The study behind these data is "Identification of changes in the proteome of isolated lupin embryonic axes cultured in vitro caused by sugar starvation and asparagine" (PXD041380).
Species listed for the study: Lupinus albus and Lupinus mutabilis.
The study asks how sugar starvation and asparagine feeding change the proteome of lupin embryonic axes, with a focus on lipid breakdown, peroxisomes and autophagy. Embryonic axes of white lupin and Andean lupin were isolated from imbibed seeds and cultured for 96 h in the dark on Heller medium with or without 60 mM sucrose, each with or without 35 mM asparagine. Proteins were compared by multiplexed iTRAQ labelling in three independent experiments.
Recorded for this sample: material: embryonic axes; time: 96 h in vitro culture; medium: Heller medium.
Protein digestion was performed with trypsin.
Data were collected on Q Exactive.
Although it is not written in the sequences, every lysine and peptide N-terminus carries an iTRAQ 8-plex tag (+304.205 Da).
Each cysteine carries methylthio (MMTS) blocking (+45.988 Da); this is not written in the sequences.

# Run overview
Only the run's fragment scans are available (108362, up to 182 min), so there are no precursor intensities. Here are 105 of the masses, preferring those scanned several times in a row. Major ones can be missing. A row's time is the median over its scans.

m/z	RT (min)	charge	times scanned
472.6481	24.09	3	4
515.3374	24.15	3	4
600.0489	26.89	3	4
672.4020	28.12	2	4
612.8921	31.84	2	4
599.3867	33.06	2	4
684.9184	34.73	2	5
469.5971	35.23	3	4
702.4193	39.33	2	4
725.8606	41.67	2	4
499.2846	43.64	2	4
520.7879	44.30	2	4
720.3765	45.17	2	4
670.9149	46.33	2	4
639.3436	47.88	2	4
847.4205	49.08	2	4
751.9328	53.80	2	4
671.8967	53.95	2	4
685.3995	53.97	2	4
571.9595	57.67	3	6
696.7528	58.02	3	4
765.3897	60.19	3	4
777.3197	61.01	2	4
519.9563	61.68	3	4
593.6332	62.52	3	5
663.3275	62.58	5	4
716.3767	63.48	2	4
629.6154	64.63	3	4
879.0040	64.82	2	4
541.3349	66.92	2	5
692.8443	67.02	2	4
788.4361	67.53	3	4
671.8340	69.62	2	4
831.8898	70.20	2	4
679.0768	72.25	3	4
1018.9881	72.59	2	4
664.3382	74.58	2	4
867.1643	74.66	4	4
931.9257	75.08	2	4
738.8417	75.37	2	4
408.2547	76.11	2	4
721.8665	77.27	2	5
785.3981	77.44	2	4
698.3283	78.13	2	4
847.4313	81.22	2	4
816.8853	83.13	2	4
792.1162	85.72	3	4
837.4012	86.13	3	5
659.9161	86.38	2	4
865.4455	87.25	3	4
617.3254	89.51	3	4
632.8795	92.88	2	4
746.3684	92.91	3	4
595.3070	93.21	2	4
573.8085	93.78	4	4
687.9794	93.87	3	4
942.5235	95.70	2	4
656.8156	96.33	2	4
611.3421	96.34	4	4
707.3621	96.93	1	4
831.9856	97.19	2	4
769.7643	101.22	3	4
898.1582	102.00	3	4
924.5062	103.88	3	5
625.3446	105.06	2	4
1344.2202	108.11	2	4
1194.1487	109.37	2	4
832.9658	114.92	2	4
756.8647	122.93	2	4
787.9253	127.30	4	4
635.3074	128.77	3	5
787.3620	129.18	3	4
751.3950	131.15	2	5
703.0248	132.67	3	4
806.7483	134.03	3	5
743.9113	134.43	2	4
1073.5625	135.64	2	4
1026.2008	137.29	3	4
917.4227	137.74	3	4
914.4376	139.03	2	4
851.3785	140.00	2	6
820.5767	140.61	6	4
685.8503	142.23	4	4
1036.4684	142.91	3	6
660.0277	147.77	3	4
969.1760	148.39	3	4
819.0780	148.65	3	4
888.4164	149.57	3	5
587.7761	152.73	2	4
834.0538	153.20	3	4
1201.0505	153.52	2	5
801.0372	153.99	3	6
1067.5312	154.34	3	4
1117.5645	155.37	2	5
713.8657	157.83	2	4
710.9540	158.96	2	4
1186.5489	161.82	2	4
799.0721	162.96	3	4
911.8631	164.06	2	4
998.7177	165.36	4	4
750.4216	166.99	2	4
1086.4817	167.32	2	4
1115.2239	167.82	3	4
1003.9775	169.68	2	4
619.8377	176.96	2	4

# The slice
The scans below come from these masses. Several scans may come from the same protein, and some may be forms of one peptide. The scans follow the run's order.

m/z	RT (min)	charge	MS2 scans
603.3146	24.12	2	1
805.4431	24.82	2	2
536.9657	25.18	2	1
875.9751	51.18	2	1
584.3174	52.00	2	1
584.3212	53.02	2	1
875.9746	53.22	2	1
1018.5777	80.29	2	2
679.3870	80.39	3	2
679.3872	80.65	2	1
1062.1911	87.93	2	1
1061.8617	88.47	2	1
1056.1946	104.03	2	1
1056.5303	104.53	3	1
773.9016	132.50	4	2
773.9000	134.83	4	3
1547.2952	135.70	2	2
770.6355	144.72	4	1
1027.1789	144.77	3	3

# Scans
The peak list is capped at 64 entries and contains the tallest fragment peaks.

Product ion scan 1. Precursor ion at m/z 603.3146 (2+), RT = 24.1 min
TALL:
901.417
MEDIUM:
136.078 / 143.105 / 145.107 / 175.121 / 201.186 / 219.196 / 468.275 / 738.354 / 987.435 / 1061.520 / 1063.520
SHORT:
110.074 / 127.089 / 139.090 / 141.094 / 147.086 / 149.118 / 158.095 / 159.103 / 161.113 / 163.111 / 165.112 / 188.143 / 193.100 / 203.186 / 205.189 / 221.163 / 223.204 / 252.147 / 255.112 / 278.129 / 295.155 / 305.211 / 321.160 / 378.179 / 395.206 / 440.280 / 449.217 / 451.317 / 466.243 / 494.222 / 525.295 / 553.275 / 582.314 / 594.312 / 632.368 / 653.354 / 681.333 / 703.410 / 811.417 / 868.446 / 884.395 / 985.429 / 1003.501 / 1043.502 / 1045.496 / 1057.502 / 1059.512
Annotation:
136.08: imm Y
158.10: y1-NH3+
175.12: y1+
305.21: tag ion
321.16: y2-NH3+
378.18: y3-NH3+
395.21: y3+
440.28: a1+
449.22: y4-NH3+
466.24: y4+
468.28: b1+
525.30: b2+
553.28: y5+
582.31: b3+
594.31: prec-H2O++
653.35: b4+
681.33: y7+
738.35: y8+
811.42: b6+
868.45: b7+
Proposed peptide: YGGASAGYR 0.99

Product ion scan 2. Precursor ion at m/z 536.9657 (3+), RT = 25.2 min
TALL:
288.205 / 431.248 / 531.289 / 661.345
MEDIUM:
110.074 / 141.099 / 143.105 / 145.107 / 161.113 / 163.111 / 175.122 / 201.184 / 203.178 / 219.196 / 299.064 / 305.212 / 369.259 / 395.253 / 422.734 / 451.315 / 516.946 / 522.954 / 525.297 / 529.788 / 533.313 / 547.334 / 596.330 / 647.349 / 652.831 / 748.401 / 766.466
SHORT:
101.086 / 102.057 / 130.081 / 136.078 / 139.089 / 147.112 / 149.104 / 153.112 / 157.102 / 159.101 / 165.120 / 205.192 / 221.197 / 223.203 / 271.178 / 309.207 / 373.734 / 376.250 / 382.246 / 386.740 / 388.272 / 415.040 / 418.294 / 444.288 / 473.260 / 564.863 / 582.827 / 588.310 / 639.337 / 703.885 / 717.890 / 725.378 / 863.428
Annotation:
175.12: y1+
271.18: y2-NH3+
288.21: y2+
305.21: tag ion
309.21: b2++
373.73: b3++
422.73: b4-NH3++
431.25: b4++
473.26: b5-NH3++
531.29: prec-NH3+++
588.31: b7-NH3++
647.35: y5+
652.83: b8-NH3++
661.35: b8++
717.89: b9++
748.40: y6+
863.43: y7+
Proposed peptide: RREDTMVEIR 0.70

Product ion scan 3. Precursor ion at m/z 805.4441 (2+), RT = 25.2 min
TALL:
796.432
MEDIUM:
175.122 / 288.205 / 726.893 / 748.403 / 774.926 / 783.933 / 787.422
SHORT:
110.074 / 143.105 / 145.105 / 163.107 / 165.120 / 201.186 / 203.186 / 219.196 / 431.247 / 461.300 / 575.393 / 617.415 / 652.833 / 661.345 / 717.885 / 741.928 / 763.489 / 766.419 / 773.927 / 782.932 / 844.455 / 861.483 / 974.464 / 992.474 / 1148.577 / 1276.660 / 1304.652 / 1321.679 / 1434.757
Annotation:
175.12: y1+
288.21: y2+
617.42: b2+
652.83: b8-NH3++
661.35: b8++
717.89: b9++
748.40: y6+
796.43: prec-NH3++
844.46: b4-NH3+
861.48: b4+
974.46: y8-H2O+
992.47: y8+
1148.58: y9+
1304.65: b8-NH3+
1321.68: b8+
1434.76: b9+
Proposed peptide: RREDTMVEIR via the M+1 peak 0.98

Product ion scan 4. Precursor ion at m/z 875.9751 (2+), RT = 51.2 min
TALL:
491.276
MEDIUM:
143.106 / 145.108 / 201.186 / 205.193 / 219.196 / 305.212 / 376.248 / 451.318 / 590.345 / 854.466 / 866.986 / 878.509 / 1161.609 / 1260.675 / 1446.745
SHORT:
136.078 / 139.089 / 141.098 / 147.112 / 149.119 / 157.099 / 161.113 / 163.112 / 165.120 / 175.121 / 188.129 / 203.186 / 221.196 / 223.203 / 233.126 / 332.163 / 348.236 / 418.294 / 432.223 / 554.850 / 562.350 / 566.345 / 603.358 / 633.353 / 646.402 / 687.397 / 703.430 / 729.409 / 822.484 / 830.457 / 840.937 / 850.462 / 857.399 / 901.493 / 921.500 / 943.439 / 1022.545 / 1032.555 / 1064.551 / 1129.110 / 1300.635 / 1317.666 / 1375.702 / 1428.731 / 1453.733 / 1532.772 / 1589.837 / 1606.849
Annotation:
136.08: imm Y
305.21: tag ion
332.16: int PYA
376.25: b1+
451.32: y1+
491.28: b2+
562.35: a3+
566.35: y2+
590.35: b3+
687.40: b4+
729.41: y3+
830.46: y4+
850.46: b5+
901.49: y5+
921.50: b6+
1022.55: b7+
1064.55: y6+
1161.61: y7+
1260.68: y8+
1300.64: b9+
1375.70: y9+
Proposed peptide: ADVPYATYDK 0.99

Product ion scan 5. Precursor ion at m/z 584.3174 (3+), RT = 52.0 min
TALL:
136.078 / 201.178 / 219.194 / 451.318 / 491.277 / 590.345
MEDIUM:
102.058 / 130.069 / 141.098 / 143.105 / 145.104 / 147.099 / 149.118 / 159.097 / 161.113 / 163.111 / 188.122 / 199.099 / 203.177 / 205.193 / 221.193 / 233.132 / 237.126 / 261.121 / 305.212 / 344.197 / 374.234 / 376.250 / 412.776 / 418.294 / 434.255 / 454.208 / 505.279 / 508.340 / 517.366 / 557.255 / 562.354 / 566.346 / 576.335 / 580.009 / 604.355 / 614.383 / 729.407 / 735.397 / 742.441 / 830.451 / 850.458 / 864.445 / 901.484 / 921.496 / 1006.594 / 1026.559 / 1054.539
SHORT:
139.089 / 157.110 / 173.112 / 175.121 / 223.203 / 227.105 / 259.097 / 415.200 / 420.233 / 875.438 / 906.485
Same neutral mass as scan 4, in a different charge state. Shared peaks include scan 4's b3+, b5+, b6+, y1+, y2+, y3+, y4+ and y5+.
Annotation:
305.21: tag ion
376.25: b1+
451.32: y1+
491.28: b2+
562.35: a3+
566.35: y2+
590.35: b3+
729.41: y3+
830.45: y4+
850.46: b5+
901.48: y5+
921.50: b6+
Proposed peptide: ADVPYATYDK 0.99

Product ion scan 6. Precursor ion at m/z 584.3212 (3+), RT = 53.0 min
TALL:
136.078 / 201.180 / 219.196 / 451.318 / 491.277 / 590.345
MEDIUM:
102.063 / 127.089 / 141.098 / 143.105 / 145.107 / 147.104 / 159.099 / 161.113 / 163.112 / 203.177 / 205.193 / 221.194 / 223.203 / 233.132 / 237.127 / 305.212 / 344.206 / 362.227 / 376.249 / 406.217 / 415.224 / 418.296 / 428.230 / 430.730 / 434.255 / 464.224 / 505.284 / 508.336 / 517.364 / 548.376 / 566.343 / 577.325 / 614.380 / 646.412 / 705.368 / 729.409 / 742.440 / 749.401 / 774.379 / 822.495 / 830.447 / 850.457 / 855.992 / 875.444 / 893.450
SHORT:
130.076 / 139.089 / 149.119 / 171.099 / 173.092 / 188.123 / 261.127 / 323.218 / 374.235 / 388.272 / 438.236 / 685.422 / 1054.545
The same neutral mass as scan 4, at another charge, but 2 min later. The peaks in common include that scan's b1+, b2+, b3+, b5+, y1+, y2+ and y3+.
Annotation:
305.21: tag ion
376.25: b1+
451.32: y1+
491.28: b2+
566.34: y2+
590.35: b3+
729.41: y3+
850.46: b5+
Proposed peptide: ADVPYATYDK 0.99
Further peaks fit a co-eluting peptide: EAAESTLGAYK [z=3] - y2+ 614.38, y3+ 685.42, b4+ 705.37, y4+ 742.44, b6+ 893.45

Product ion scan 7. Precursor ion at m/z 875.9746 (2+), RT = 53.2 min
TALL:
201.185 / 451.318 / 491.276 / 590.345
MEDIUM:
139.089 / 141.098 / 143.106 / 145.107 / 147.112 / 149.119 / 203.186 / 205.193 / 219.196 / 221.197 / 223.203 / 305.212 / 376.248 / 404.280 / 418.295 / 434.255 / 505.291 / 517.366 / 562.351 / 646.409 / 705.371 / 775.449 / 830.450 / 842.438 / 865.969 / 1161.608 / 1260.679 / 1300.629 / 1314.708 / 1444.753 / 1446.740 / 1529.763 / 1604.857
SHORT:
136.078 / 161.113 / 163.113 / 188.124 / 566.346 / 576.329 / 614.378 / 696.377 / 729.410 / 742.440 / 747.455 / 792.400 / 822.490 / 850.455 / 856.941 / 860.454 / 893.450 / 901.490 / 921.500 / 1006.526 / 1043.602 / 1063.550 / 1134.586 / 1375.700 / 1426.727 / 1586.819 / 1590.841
The same precursor as scan 4, but 2 min later. Shared peaks include scan 4's y1+, y2+, y3+, y4+, y5+, y7+, y8+ and y9+.
Annotation:
136.08: imm Y
305.21: tag ion
376.25: b1+
451.32: y1+
491.28: b2+
562.35: a3+
566.35: y2+
590.35: b3+
729.41: y3+
830.45: y4+
850.46: b5+
901.49: y5+
921.50: b6+
1161.61: y7+
1260.68: y8+
1300.63: b9+
1375.70: y9+
Proposed peptide: ADVPYATYDK 0.99
Further peaks fit a co-eluting peptide: EAAESTLGAYK [z=2] - b2+ 505.29, b3+ 576.33, y2+ 614.38, b4+ 705.37, y4+ 742.44, b5+ 792.40, b6+ 893.45, y7+ 1043.60, b8+ 1063.55, b9+ 1134.59

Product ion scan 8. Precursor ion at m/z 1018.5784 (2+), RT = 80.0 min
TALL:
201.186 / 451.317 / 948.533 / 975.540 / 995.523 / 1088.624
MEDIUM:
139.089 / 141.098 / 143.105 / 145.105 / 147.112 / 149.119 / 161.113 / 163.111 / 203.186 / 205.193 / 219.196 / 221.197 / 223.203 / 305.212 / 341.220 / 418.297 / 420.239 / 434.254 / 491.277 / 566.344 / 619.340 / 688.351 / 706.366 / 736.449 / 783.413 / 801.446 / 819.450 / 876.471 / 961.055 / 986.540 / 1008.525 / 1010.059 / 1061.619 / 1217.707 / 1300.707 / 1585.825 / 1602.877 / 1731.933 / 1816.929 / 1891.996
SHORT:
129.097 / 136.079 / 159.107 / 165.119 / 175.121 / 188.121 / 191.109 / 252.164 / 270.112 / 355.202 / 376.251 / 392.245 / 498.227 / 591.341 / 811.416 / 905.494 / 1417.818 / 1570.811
Annotation:
305.21: tag ion
434.25: b1+
451.32: y1+
491.28: b2+
566.34: y2+
591.34: a3+
619.34: b3+
688.35: b4-H2O+
706.37: b4+
736.45: y4+
801.45: b5-H2O+
819.45: b5+
876.47: b6+
948.53: y6+
975.54: b7+
1010.06: prec-NH3++
1061.62: y7+
1088.62: b8+
1217.71: y9+
1300.71: b10+
1417.82: y11+
1585.83: b13+
Proposed peptide: EGQSIGVIPDGIDK 0.99

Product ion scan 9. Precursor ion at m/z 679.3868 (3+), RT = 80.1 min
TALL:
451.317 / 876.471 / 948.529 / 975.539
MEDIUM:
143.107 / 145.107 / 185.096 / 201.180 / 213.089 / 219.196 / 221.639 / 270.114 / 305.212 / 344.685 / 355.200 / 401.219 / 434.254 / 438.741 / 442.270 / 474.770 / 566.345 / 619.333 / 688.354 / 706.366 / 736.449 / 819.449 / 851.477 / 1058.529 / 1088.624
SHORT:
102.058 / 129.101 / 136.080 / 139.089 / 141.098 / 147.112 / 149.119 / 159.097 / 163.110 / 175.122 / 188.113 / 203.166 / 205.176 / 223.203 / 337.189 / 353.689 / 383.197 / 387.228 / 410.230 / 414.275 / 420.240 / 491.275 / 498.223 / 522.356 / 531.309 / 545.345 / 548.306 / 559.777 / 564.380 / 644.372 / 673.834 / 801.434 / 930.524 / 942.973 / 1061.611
Same neutral mass as scan 8, at another charge and at about the same time. Shared peaks include that scan's b6+, b7+, b8+, y1+, y2+, y4+, y6+ and y7+.
Annotation:
305.21: tag ion
434.25: b1+
451.32: y1+
474.77: y6++
491.28: b2+
531.31: y7++
566.35: y2+
619.33: b3+
688.35: b4-H2O+
706.37: b4+
736.45: y4+
801.43: b5-H2O+
819.45: b5+
851.48: y5+
876.47: b6+
930.52: y6-H2O+
948.53: y6+
975.54: b7+
1061.61: y7+
1088.62: b8+
Proposed peptide: EGQSIGVIPDGIDK 0.99

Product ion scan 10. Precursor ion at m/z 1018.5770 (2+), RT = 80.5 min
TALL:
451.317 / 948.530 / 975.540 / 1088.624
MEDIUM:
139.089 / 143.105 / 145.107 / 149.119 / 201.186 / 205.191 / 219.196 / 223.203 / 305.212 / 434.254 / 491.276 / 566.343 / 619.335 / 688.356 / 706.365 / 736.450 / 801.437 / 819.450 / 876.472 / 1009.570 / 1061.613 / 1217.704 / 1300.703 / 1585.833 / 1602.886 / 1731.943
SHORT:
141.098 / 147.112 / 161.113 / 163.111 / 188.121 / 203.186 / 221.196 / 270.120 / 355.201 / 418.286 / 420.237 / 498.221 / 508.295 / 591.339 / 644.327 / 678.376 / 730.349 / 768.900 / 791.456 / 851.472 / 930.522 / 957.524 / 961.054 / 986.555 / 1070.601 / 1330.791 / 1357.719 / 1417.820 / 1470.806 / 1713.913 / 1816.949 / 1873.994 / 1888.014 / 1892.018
The same neutral mass as scan 9, in a different charge state and at about the same time. The peaks in common include that scan's b7+, b8+, y1+, y2+, y4+, y5+, y6+ and y7+.
Annotation:
305.21: tag ion
434.25: b1+
451.32: y1+
491.28: b2+
498.22: int PDGID
566.34: y2+
591.34: a3+
619.34: b3+
678.38: a4+
688.36: b4-H2O+
706.37: b4+
736.45: y4+
791.46: a5+
801.44: b5-H2O+
819.45: b5+
851.47: y5+
876.47: b6+
930.52: y6-H2O+
948.53: y6+
957.52: b7-H2O+
975.54: b7+
1009.57: prec-H2O++
1061.61: y7+
1088.62: b8+
1217.70: y9+
1300.70: b10+
1330.79: y10+
1357.72: b11+
1417.82: y11+
1470.81: b12+
1585.83: b13+
1602.89: y13+
Proposed peptide: EGQSIGVIPDGIDK 0.99

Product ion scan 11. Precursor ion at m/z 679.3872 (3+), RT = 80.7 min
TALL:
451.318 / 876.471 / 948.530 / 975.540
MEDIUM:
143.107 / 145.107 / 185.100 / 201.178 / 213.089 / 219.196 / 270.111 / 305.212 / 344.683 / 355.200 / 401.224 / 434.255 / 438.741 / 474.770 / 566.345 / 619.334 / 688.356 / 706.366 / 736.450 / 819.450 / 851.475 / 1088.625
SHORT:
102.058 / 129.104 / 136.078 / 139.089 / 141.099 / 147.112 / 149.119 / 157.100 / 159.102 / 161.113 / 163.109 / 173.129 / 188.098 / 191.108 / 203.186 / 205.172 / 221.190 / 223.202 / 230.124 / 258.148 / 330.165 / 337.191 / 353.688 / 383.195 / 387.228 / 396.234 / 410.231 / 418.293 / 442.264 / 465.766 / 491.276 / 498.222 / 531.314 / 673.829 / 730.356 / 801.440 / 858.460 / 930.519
The same neutral mass as scan 10, at another charge and at about the same time. Recurring here: scan 10's b6+, b7+, b8+, y1+, y2+, y4+, y5+ and y6+.
Annotation:
305.21: tag ion
383.20: int IPDG
434.26: b1+
451.32: y1+
465.77: y6-H2O++
474.77: y6++
491.28: b2+
498.22: int PDGID
531.31: y7++
566.35: y2+
619.33: b3+
688.36: b4-H2O+
706.37: b4+
736.45: y4+
801.44: b5-H2O+
819.45: b5+
851.48: y5+
858.46: b6-H2O+
876.47: b6+
930.52: y6-H2O+
948.53: y6+
975.54: b7+
1088.63: b8+
Proposed peptide: EGQSIGVIPDGIDK 0.99

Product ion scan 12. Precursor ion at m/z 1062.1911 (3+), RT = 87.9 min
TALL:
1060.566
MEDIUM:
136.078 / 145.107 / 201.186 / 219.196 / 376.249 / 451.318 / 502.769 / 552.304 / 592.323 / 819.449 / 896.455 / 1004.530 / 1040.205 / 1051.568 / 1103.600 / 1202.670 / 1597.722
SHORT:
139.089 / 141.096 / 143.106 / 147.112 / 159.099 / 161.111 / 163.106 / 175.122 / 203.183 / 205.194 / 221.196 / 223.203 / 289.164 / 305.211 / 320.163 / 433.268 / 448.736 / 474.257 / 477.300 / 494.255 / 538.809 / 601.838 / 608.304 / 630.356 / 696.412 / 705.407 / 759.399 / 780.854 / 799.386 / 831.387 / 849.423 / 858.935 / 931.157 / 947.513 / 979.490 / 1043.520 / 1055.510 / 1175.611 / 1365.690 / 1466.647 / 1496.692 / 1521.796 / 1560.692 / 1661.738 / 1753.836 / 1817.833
Annotation:
136.08: imm Y
175.12: y1+
289.16: y2+
305.21: tag ion
376.25: b1+
448.74: y7++
477.30: b2+
592.32: b3+
608.30: y10++
630.36: y5+
705.41: b4+
759.40: y6+
780.85: y13++
819.45: b5+
831.39: y14++
896.46: y7+
947.51: b6+
979.49: y8-CH4SO+
1004.53: b7+
1055.51: prec-H2O+++
1103.60: b8+
1202.67: b9+
1496.69: y13-CH4SO+
1521.80: b12+
1560.69: y13+
1661.74: y14+
1753.84: y16-CH4SO+
1817.83: y16+
Proposed peptide: ATDLNQGVVYGVTTDETAM[Oxidation]HEELVNR via the M+2 peak 0.99

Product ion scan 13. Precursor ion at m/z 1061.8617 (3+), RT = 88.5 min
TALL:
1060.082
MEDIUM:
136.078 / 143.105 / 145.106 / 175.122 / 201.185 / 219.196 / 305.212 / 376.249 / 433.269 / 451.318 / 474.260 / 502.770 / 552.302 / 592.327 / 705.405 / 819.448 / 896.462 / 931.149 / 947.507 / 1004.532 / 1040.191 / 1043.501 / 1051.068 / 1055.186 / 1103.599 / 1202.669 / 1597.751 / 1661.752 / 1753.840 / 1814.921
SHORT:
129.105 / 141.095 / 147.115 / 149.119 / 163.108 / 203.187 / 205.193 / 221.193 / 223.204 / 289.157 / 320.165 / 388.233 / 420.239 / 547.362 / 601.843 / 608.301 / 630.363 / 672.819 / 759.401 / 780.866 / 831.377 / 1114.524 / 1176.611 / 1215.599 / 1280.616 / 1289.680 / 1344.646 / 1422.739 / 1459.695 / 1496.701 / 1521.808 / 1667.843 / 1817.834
Annotation:
136.08: imm Y
175.12: y1+
289.16: y2+
305.21: tag ion
376.25: b1+
388.23: y3+
592.33: b3+
608.30: y10++
630.36: y5+
672.82: y11++
705.41: b4+
759.40: y6+
780.87: y13++
819.45: b5+
831.38: y14++
896.46: y7+
947.51: b6+
1004.53: b7+
1040.19: prec-CH4SO+++
1043.50: y8+
1103.60: b8+
1114.52: y9+
1202.67: b9+
1215.60: y10+
1344.65: y11+
1422.74: b11+
1496.70: y13-CH4SO+
1521.81: b12+
1597.75: y14-CH4SO+
1661.75: y14+
1753.84: y16-CH4SO+
1817.83: y16+
Proposed peptide: ATDLNQGVVYGVTTDETAM[Oxidation]HEELVNR via the M+1 peak 0.99

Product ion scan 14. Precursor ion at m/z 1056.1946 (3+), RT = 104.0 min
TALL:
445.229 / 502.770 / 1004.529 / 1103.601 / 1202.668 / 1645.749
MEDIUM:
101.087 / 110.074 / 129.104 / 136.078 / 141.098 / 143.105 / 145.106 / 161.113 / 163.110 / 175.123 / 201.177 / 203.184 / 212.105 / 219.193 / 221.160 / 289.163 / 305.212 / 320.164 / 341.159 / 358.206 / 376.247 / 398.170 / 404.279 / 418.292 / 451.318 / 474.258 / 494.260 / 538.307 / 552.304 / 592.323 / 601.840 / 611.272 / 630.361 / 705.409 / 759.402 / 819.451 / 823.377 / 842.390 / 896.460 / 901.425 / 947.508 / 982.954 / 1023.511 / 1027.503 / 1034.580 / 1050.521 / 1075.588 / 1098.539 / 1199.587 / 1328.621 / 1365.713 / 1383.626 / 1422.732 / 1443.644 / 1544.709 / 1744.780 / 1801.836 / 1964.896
Annotation:
110.07: imm H
136.08: imm Y
289.16: y2+
305.21: tag ion
376.25: b1+
592.32: b3+
630.36: y5+
705.41: b4+
759.40: y6+
819.45: b5+
823.38: y14++
896.46: y7+
901.43: y16++
947.51: b6+
982.95: y17++
1004.53: b7+
1027.50: y8+
1050.52: prec-NH3+++
1098.54: y9+
1103.60: b8+
1199.59: y10+
1202.67: b9+
1328.62: y11+
1365.71: b10+
1422.73: b11+
1443.64: y12+
1544.71: y13+
1645.75: y14+
1801.84: y16+
1964.90: y17+
Proposed peptide: ATDLNQGVVYGVTTDETAMHEELVNR 0.99

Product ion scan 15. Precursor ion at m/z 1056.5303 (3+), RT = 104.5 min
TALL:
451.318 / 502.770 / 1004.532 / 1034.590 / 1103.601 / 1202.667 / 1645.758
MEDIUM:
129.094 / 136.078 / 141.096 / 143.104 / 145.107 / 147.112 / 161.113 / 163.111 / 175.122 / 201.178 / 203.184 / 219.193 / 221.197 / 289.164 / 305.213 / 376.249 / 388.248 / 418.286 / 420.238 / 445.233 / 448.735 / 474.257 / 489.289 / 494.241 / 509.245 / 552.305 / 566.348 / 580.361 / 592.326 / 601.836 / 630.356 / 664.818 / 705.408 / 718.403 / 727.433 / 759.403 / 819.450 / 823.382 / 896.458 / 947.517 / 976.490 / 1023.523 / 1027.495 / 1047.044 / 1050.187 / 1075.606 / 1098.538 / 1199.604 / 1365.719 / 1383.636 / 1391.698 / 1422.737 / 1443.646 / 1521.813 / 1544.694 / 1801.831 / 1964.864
Annotation:
136.08: imm Y
175.12: y1+
289.16: y2+
305.21: tag ion
376.25: b1+
448.74: y7++
592.33: b3+
630.36: y5+
664.82: y11++
705.41: b4+
759.40: y6+
819.45: b5+
823.38: y14++
896.46: y7+
947.52: b6+
1004.53: b7+
1027.50: y8+
1050.19: prec-H2O+++
1075.61: a8+
1098.54: y9+
1103.60: b8+
1199.60: y10+
1202.67: b9+
1365.72: b10+
1422.74: b11+
1443.65: y12+
1521.81: b12+
1544.69: y13+
1645.76: y14+
1801.83: y16+
1964.86: y17+
Proposed peptide: ATDLNQGVVYGVTTDETAMHEELVNR via the M+1 peak 0.99

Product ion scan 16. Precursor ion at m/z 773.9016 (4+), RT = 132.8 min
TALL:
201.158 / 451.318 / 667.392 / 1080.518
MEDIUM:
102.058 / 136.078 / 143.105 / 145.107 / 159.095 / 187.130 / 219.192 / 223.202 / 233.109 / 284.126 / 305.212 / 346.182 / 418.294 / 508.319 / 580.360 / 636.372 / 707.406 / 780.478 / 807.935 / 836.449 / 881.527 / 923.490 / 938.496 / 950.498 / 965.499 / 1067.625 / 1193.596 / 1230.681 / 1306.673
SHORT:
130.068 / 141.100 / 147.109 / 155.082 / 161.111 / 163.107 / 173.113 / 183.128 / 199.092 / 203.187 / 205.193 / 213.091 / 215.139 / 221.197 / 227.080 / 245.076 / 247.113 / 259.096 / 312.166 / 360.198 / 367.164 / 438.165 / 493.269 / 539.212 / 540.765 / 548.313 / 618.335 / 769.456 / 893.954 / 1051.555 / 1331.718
Annotation:
136.08: imm Y
305.21: tag ion
418.29: b1+
451.32: y1+
580.36: y2+
707.41: b4+
893.95: y13++
950.50: y14++
1193.60: b9+
1306.67: b10+
Proposed peptide: IMGTTGDVNLYAQMIDDAEGLEK 0.50

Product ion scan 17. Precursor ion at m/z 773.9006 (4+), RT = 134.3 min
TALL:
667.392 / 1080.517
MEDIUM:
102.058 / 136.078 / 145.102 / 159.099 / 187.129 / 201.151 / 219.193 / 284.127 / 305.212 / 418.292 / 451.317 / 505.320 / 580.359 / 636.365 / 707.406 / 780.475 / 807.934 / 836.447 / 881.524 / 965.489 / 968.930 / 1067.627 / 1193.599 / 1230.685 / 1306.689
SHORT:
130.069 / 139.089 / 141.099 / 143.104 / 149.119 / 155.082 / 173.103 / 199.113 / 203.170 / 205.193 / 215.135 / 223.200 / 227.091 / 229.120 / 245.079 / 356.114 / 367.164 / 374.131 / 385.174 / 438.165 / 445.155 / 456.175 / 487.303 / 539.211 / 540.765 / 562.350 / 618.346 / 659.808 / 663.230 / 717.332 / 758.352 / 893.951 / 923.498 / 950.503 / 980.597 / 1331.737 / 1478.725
Annotation:
136.08: imm Y
305.21: tag ion
418.29: b1+
451.32: y1+
562.35: y2-H2O+
580.36: y2+
707.41: b4+
893.95: y13++
950.50: y14++
1193.60: b9+
1306.69: b10+
Proposed peptide: IMGTTGDVNLYAQMIDDAEGLEK 0.85

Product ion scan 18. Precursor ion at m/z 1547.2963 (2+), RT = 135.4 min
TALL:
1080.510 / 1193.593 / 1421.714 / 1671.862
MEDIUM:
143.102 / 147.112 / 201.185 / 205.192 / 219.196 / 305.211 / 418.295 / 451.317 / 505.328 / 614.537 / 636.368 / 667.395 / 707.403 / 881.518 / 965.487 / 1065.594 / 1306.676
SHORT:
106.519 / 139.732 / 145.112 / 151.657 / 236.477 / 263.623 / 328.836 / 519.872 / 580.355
Annotation:
305.21: tag ion
418.30: b1+
451.32: y1+
580.36: y2+
707.40: b4+
1193.59: b9+
1306.68: b10+
Proposed peptide: IMGTTGDVNLYAQMIDDAEGLEK via the M+1 peak 0.90

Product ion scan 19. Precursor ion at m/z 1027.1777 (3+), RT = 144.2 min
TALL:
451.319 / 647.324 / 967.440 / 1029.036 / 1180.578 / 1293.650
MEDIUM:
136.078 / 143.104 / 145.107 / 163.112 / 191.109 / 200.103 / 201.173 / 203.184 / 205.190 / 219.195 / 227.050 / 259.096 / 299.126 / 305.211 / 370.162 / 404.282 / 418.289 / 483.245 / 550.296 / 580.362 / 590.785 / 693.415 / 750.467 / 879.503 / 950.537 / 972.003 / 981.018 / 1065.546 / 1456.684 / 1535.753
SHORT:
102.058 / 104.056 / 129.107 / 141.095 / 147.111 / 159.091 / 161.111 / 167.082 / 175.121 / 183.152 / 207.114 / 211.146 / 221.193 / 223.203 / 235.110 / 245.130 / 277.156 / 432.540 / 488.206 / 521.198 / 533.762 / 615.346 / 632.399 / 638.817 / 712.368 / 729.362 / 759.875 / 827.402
Annotation:
136.08: imm Y
305.21: tag ion
451.32: y1+
550.30: b2+
580.36: y2+
750.47: y4+
879.50: y5+
950.54: y6+
967.44: b7+
1180.58: b9+
1293.65: b10+
1456.68: b11+
1535.75: y11-NH3+
Proposed peptide: NMGSTGDVNLYAQMIDDAEGLEK 0.90

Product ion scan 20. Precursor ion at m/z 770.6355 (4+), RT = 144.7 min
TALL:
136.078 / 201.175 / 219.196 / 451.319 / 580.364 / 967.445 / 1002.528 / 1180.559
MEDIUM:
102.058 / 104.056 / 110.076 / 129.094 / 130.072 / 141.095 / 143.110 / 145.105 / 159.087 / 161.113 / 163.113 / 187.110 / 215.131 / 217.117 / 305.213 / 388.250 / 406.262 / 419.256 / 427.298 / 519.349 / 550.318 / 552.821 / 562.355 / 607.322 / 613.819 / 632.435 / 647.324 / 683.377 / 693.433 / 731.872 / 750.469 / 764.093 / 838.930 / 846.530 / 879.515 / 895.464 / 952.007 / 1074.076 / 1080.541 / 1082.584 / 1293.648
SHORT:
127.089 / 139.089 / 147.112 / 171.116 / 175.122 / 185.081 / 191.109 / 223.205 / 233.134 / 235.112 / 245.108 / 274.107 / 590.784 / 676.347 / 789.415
The same neutral mass as scan 19, in a different charge state and at about the same time. Recurring here: scan 19's b7+, b9+, b10+, y1+, y2+, y4+ and y5+.
Annotation:
136.08: imm Y
305.21: tag ion
419.26: b1+
451.32: y1+
562.36: y2-H2O+
580.36: y2+
607.32: b3+
676.35: b4-H2O+
693.43: y3+
750.47: y4+
879.52: y5+
967.45: b7+
1180.56: b9+
1293.65: b10+
Proposed peptide: NMGSTGDVNLYAQMIDDAEGLEK 0.90

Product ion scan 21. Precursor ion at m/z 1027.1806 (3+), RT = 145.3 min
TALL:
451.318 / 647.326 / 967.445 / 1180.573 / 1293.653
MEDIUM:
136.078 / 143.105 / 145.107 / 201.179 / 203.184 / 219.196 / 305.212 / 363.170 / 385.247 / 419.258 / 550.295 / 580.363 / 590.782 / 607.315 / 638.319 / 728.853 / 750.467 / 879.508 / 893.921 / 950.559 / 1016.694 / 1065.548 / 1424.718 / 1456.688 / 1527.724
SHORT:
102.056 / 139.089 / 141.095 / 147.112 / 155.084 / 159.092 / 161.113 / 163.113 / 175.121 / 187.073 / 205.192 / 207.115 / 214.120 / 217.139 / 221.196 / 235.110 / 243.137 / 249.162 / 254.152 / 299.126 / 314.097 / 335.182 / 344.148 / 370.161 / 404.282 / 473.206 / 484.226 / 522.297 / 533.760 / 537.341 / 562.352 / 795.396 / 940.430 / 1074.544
Same neutral mass as scan 20, in a different charge state. Recurring here: that scan's b3+, b7+, b9+, b10+, y1+, y2+, y4+ and y5+.
Annotation:
102.06: imm E
136.08: imm Y
187.07: int DA
214.12: int VN
305.21: tag ion
419.26: b1+
451.32: y1+
522.30: a2+
550.30: b2+
562.35: y2-H2O+
580.36: y2+
607.32: b3+
750.47: y4+
795.40: b5+
879.51: y5+
950.56: y6+
967.45: b7+
1180.57: b9+
1293.65: b10+
1424.72: y10+
1456.69: b11+
1527.72: b12+
Proposed peptide: NMGSTGDVNLYAQMIDDAEGLEK 0.99

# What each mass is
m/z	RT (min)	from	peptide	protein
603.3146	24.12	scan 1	YGGASAGYR	3,4-dihydroxy-2-butanone kinase (A0AAV1YGX0)
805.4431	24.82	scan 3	RREDTMVEIR via the M+1 peak	Importin subunit alpha (A0A6A5LEX3)
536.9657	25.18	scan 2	RREDTMVEIR (uncertain)	Importin subunit alpha (A0A6A5LEX3), if the peptide is right
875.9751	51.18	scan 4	ADVPYATYDK	3,4-dihydroxy-2-butanone kinase (A0AAV1YGX0)
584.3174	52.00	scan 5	ADVPYATYDK	3,4-dihydroxy-2-butanone kinase (A0AAV1YGX0)
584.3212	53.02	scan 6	ADVPYATYDK	3,4-dihydroxy-2-butanone kinase (A0AAV1YGX0)
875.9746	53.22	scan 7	ADVPYATYDK	3,4-dihydroxy-2-butanone kinase (A0AAV1YGX0)
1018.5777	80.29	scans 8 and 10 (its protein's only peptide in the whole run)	EGQSIGVIPDGIDK	Ferredoxin--NADP reductase, chloroplastic (A0A6A4QI99) (rests on one peptide)
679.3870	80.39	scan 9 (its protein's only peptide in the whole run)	EGQSIGVIPDGIDK	Ferredoxin--NADP reductase, chloroplastic (A0A6A4QI99) (rests on one peptide)
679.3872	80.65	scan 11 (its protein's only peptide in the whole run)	EGQSIGVIPDGIDK	Ferredoxin--NADP reductase, chloroplastic (A0A6A4QI99) (rests on one peptide)
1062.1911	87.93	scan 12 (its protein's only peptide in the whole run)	ATDLNQGVVYGVTTDETAM[Oxidation]HEELVNR via the M+2 peak	NAD-dependent epimerase/dehydratase domain-containing protein (A0AAV1WM58) (rests on one peptide)
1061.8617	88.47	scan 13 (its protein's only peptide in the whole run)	ATDLNQGVVYGVTTDETAM[Oxidation]HEELVNR via the M+1 peak	NAD-dependent epimerase/dehydratase domain-containing protein (A0AAV1WM58) (rests on one peptide)
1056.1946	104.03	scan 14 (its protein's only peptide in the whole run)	ATDLNQGVVYGVTTDETAMHEELVNR	NAD-dependent epimerase/dehydratase domain-containing protein (A0AAV1WM58) (rests on one peptide)
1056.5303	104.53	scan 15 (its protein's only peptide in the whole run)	ATDLNQGVVYGVTTDETAMHEELVNR via the M+1 peak	NAD-dependent epimerase/dehydratase domain-containing protein (A0AAV1WM58) (rests on one peptide)
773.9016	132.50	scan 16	IMGTTGDVNLYAQMIDDAEGLEK (only a guess)	Importin subunit alpha (A0A6A5LEX3), if the peptide is right
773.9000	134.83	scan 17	IMGTTGDVNLYAQMIDDAEGLEK	Importin subunit alpha (A0A6A5LEX3)
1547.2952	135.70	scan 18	IMGTTGDVNLYAQMIDDAEGLEK via the M+1 peak	Importin subunit alpha (A0A6A5LEX3)
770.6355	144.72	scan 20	NMGSTGDVNLYAQMIDDAEGLEK	a variant or close relative of Importin subunit alpha (A0A6A5LEX3)
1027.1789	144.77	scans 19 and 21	NMGSTGDVNLYAQMIDDAEGLEK	a variant or close relative of Importin subunit alpha (A0A6A5LEX3)

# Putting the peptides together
- Scans 1, 4, 5, 6 and 7: 2 peptides of 3,4-dihydroxy-2-butanone kinase (LLUT_LOCUS33656, A0AAV1YGX0, Lupinus luteus). These scans cover residues 45-54 and 497-505 of its 593 residues.
- Scans 3, 17, 18, 19, 20 and 21: 3 peptides of Importin subunit alpha (Lalb_Chr21g0310371, A0A6A5LEX3, Lupinus albus) or of its close relatives. Scans 2 and 16 may belong here too.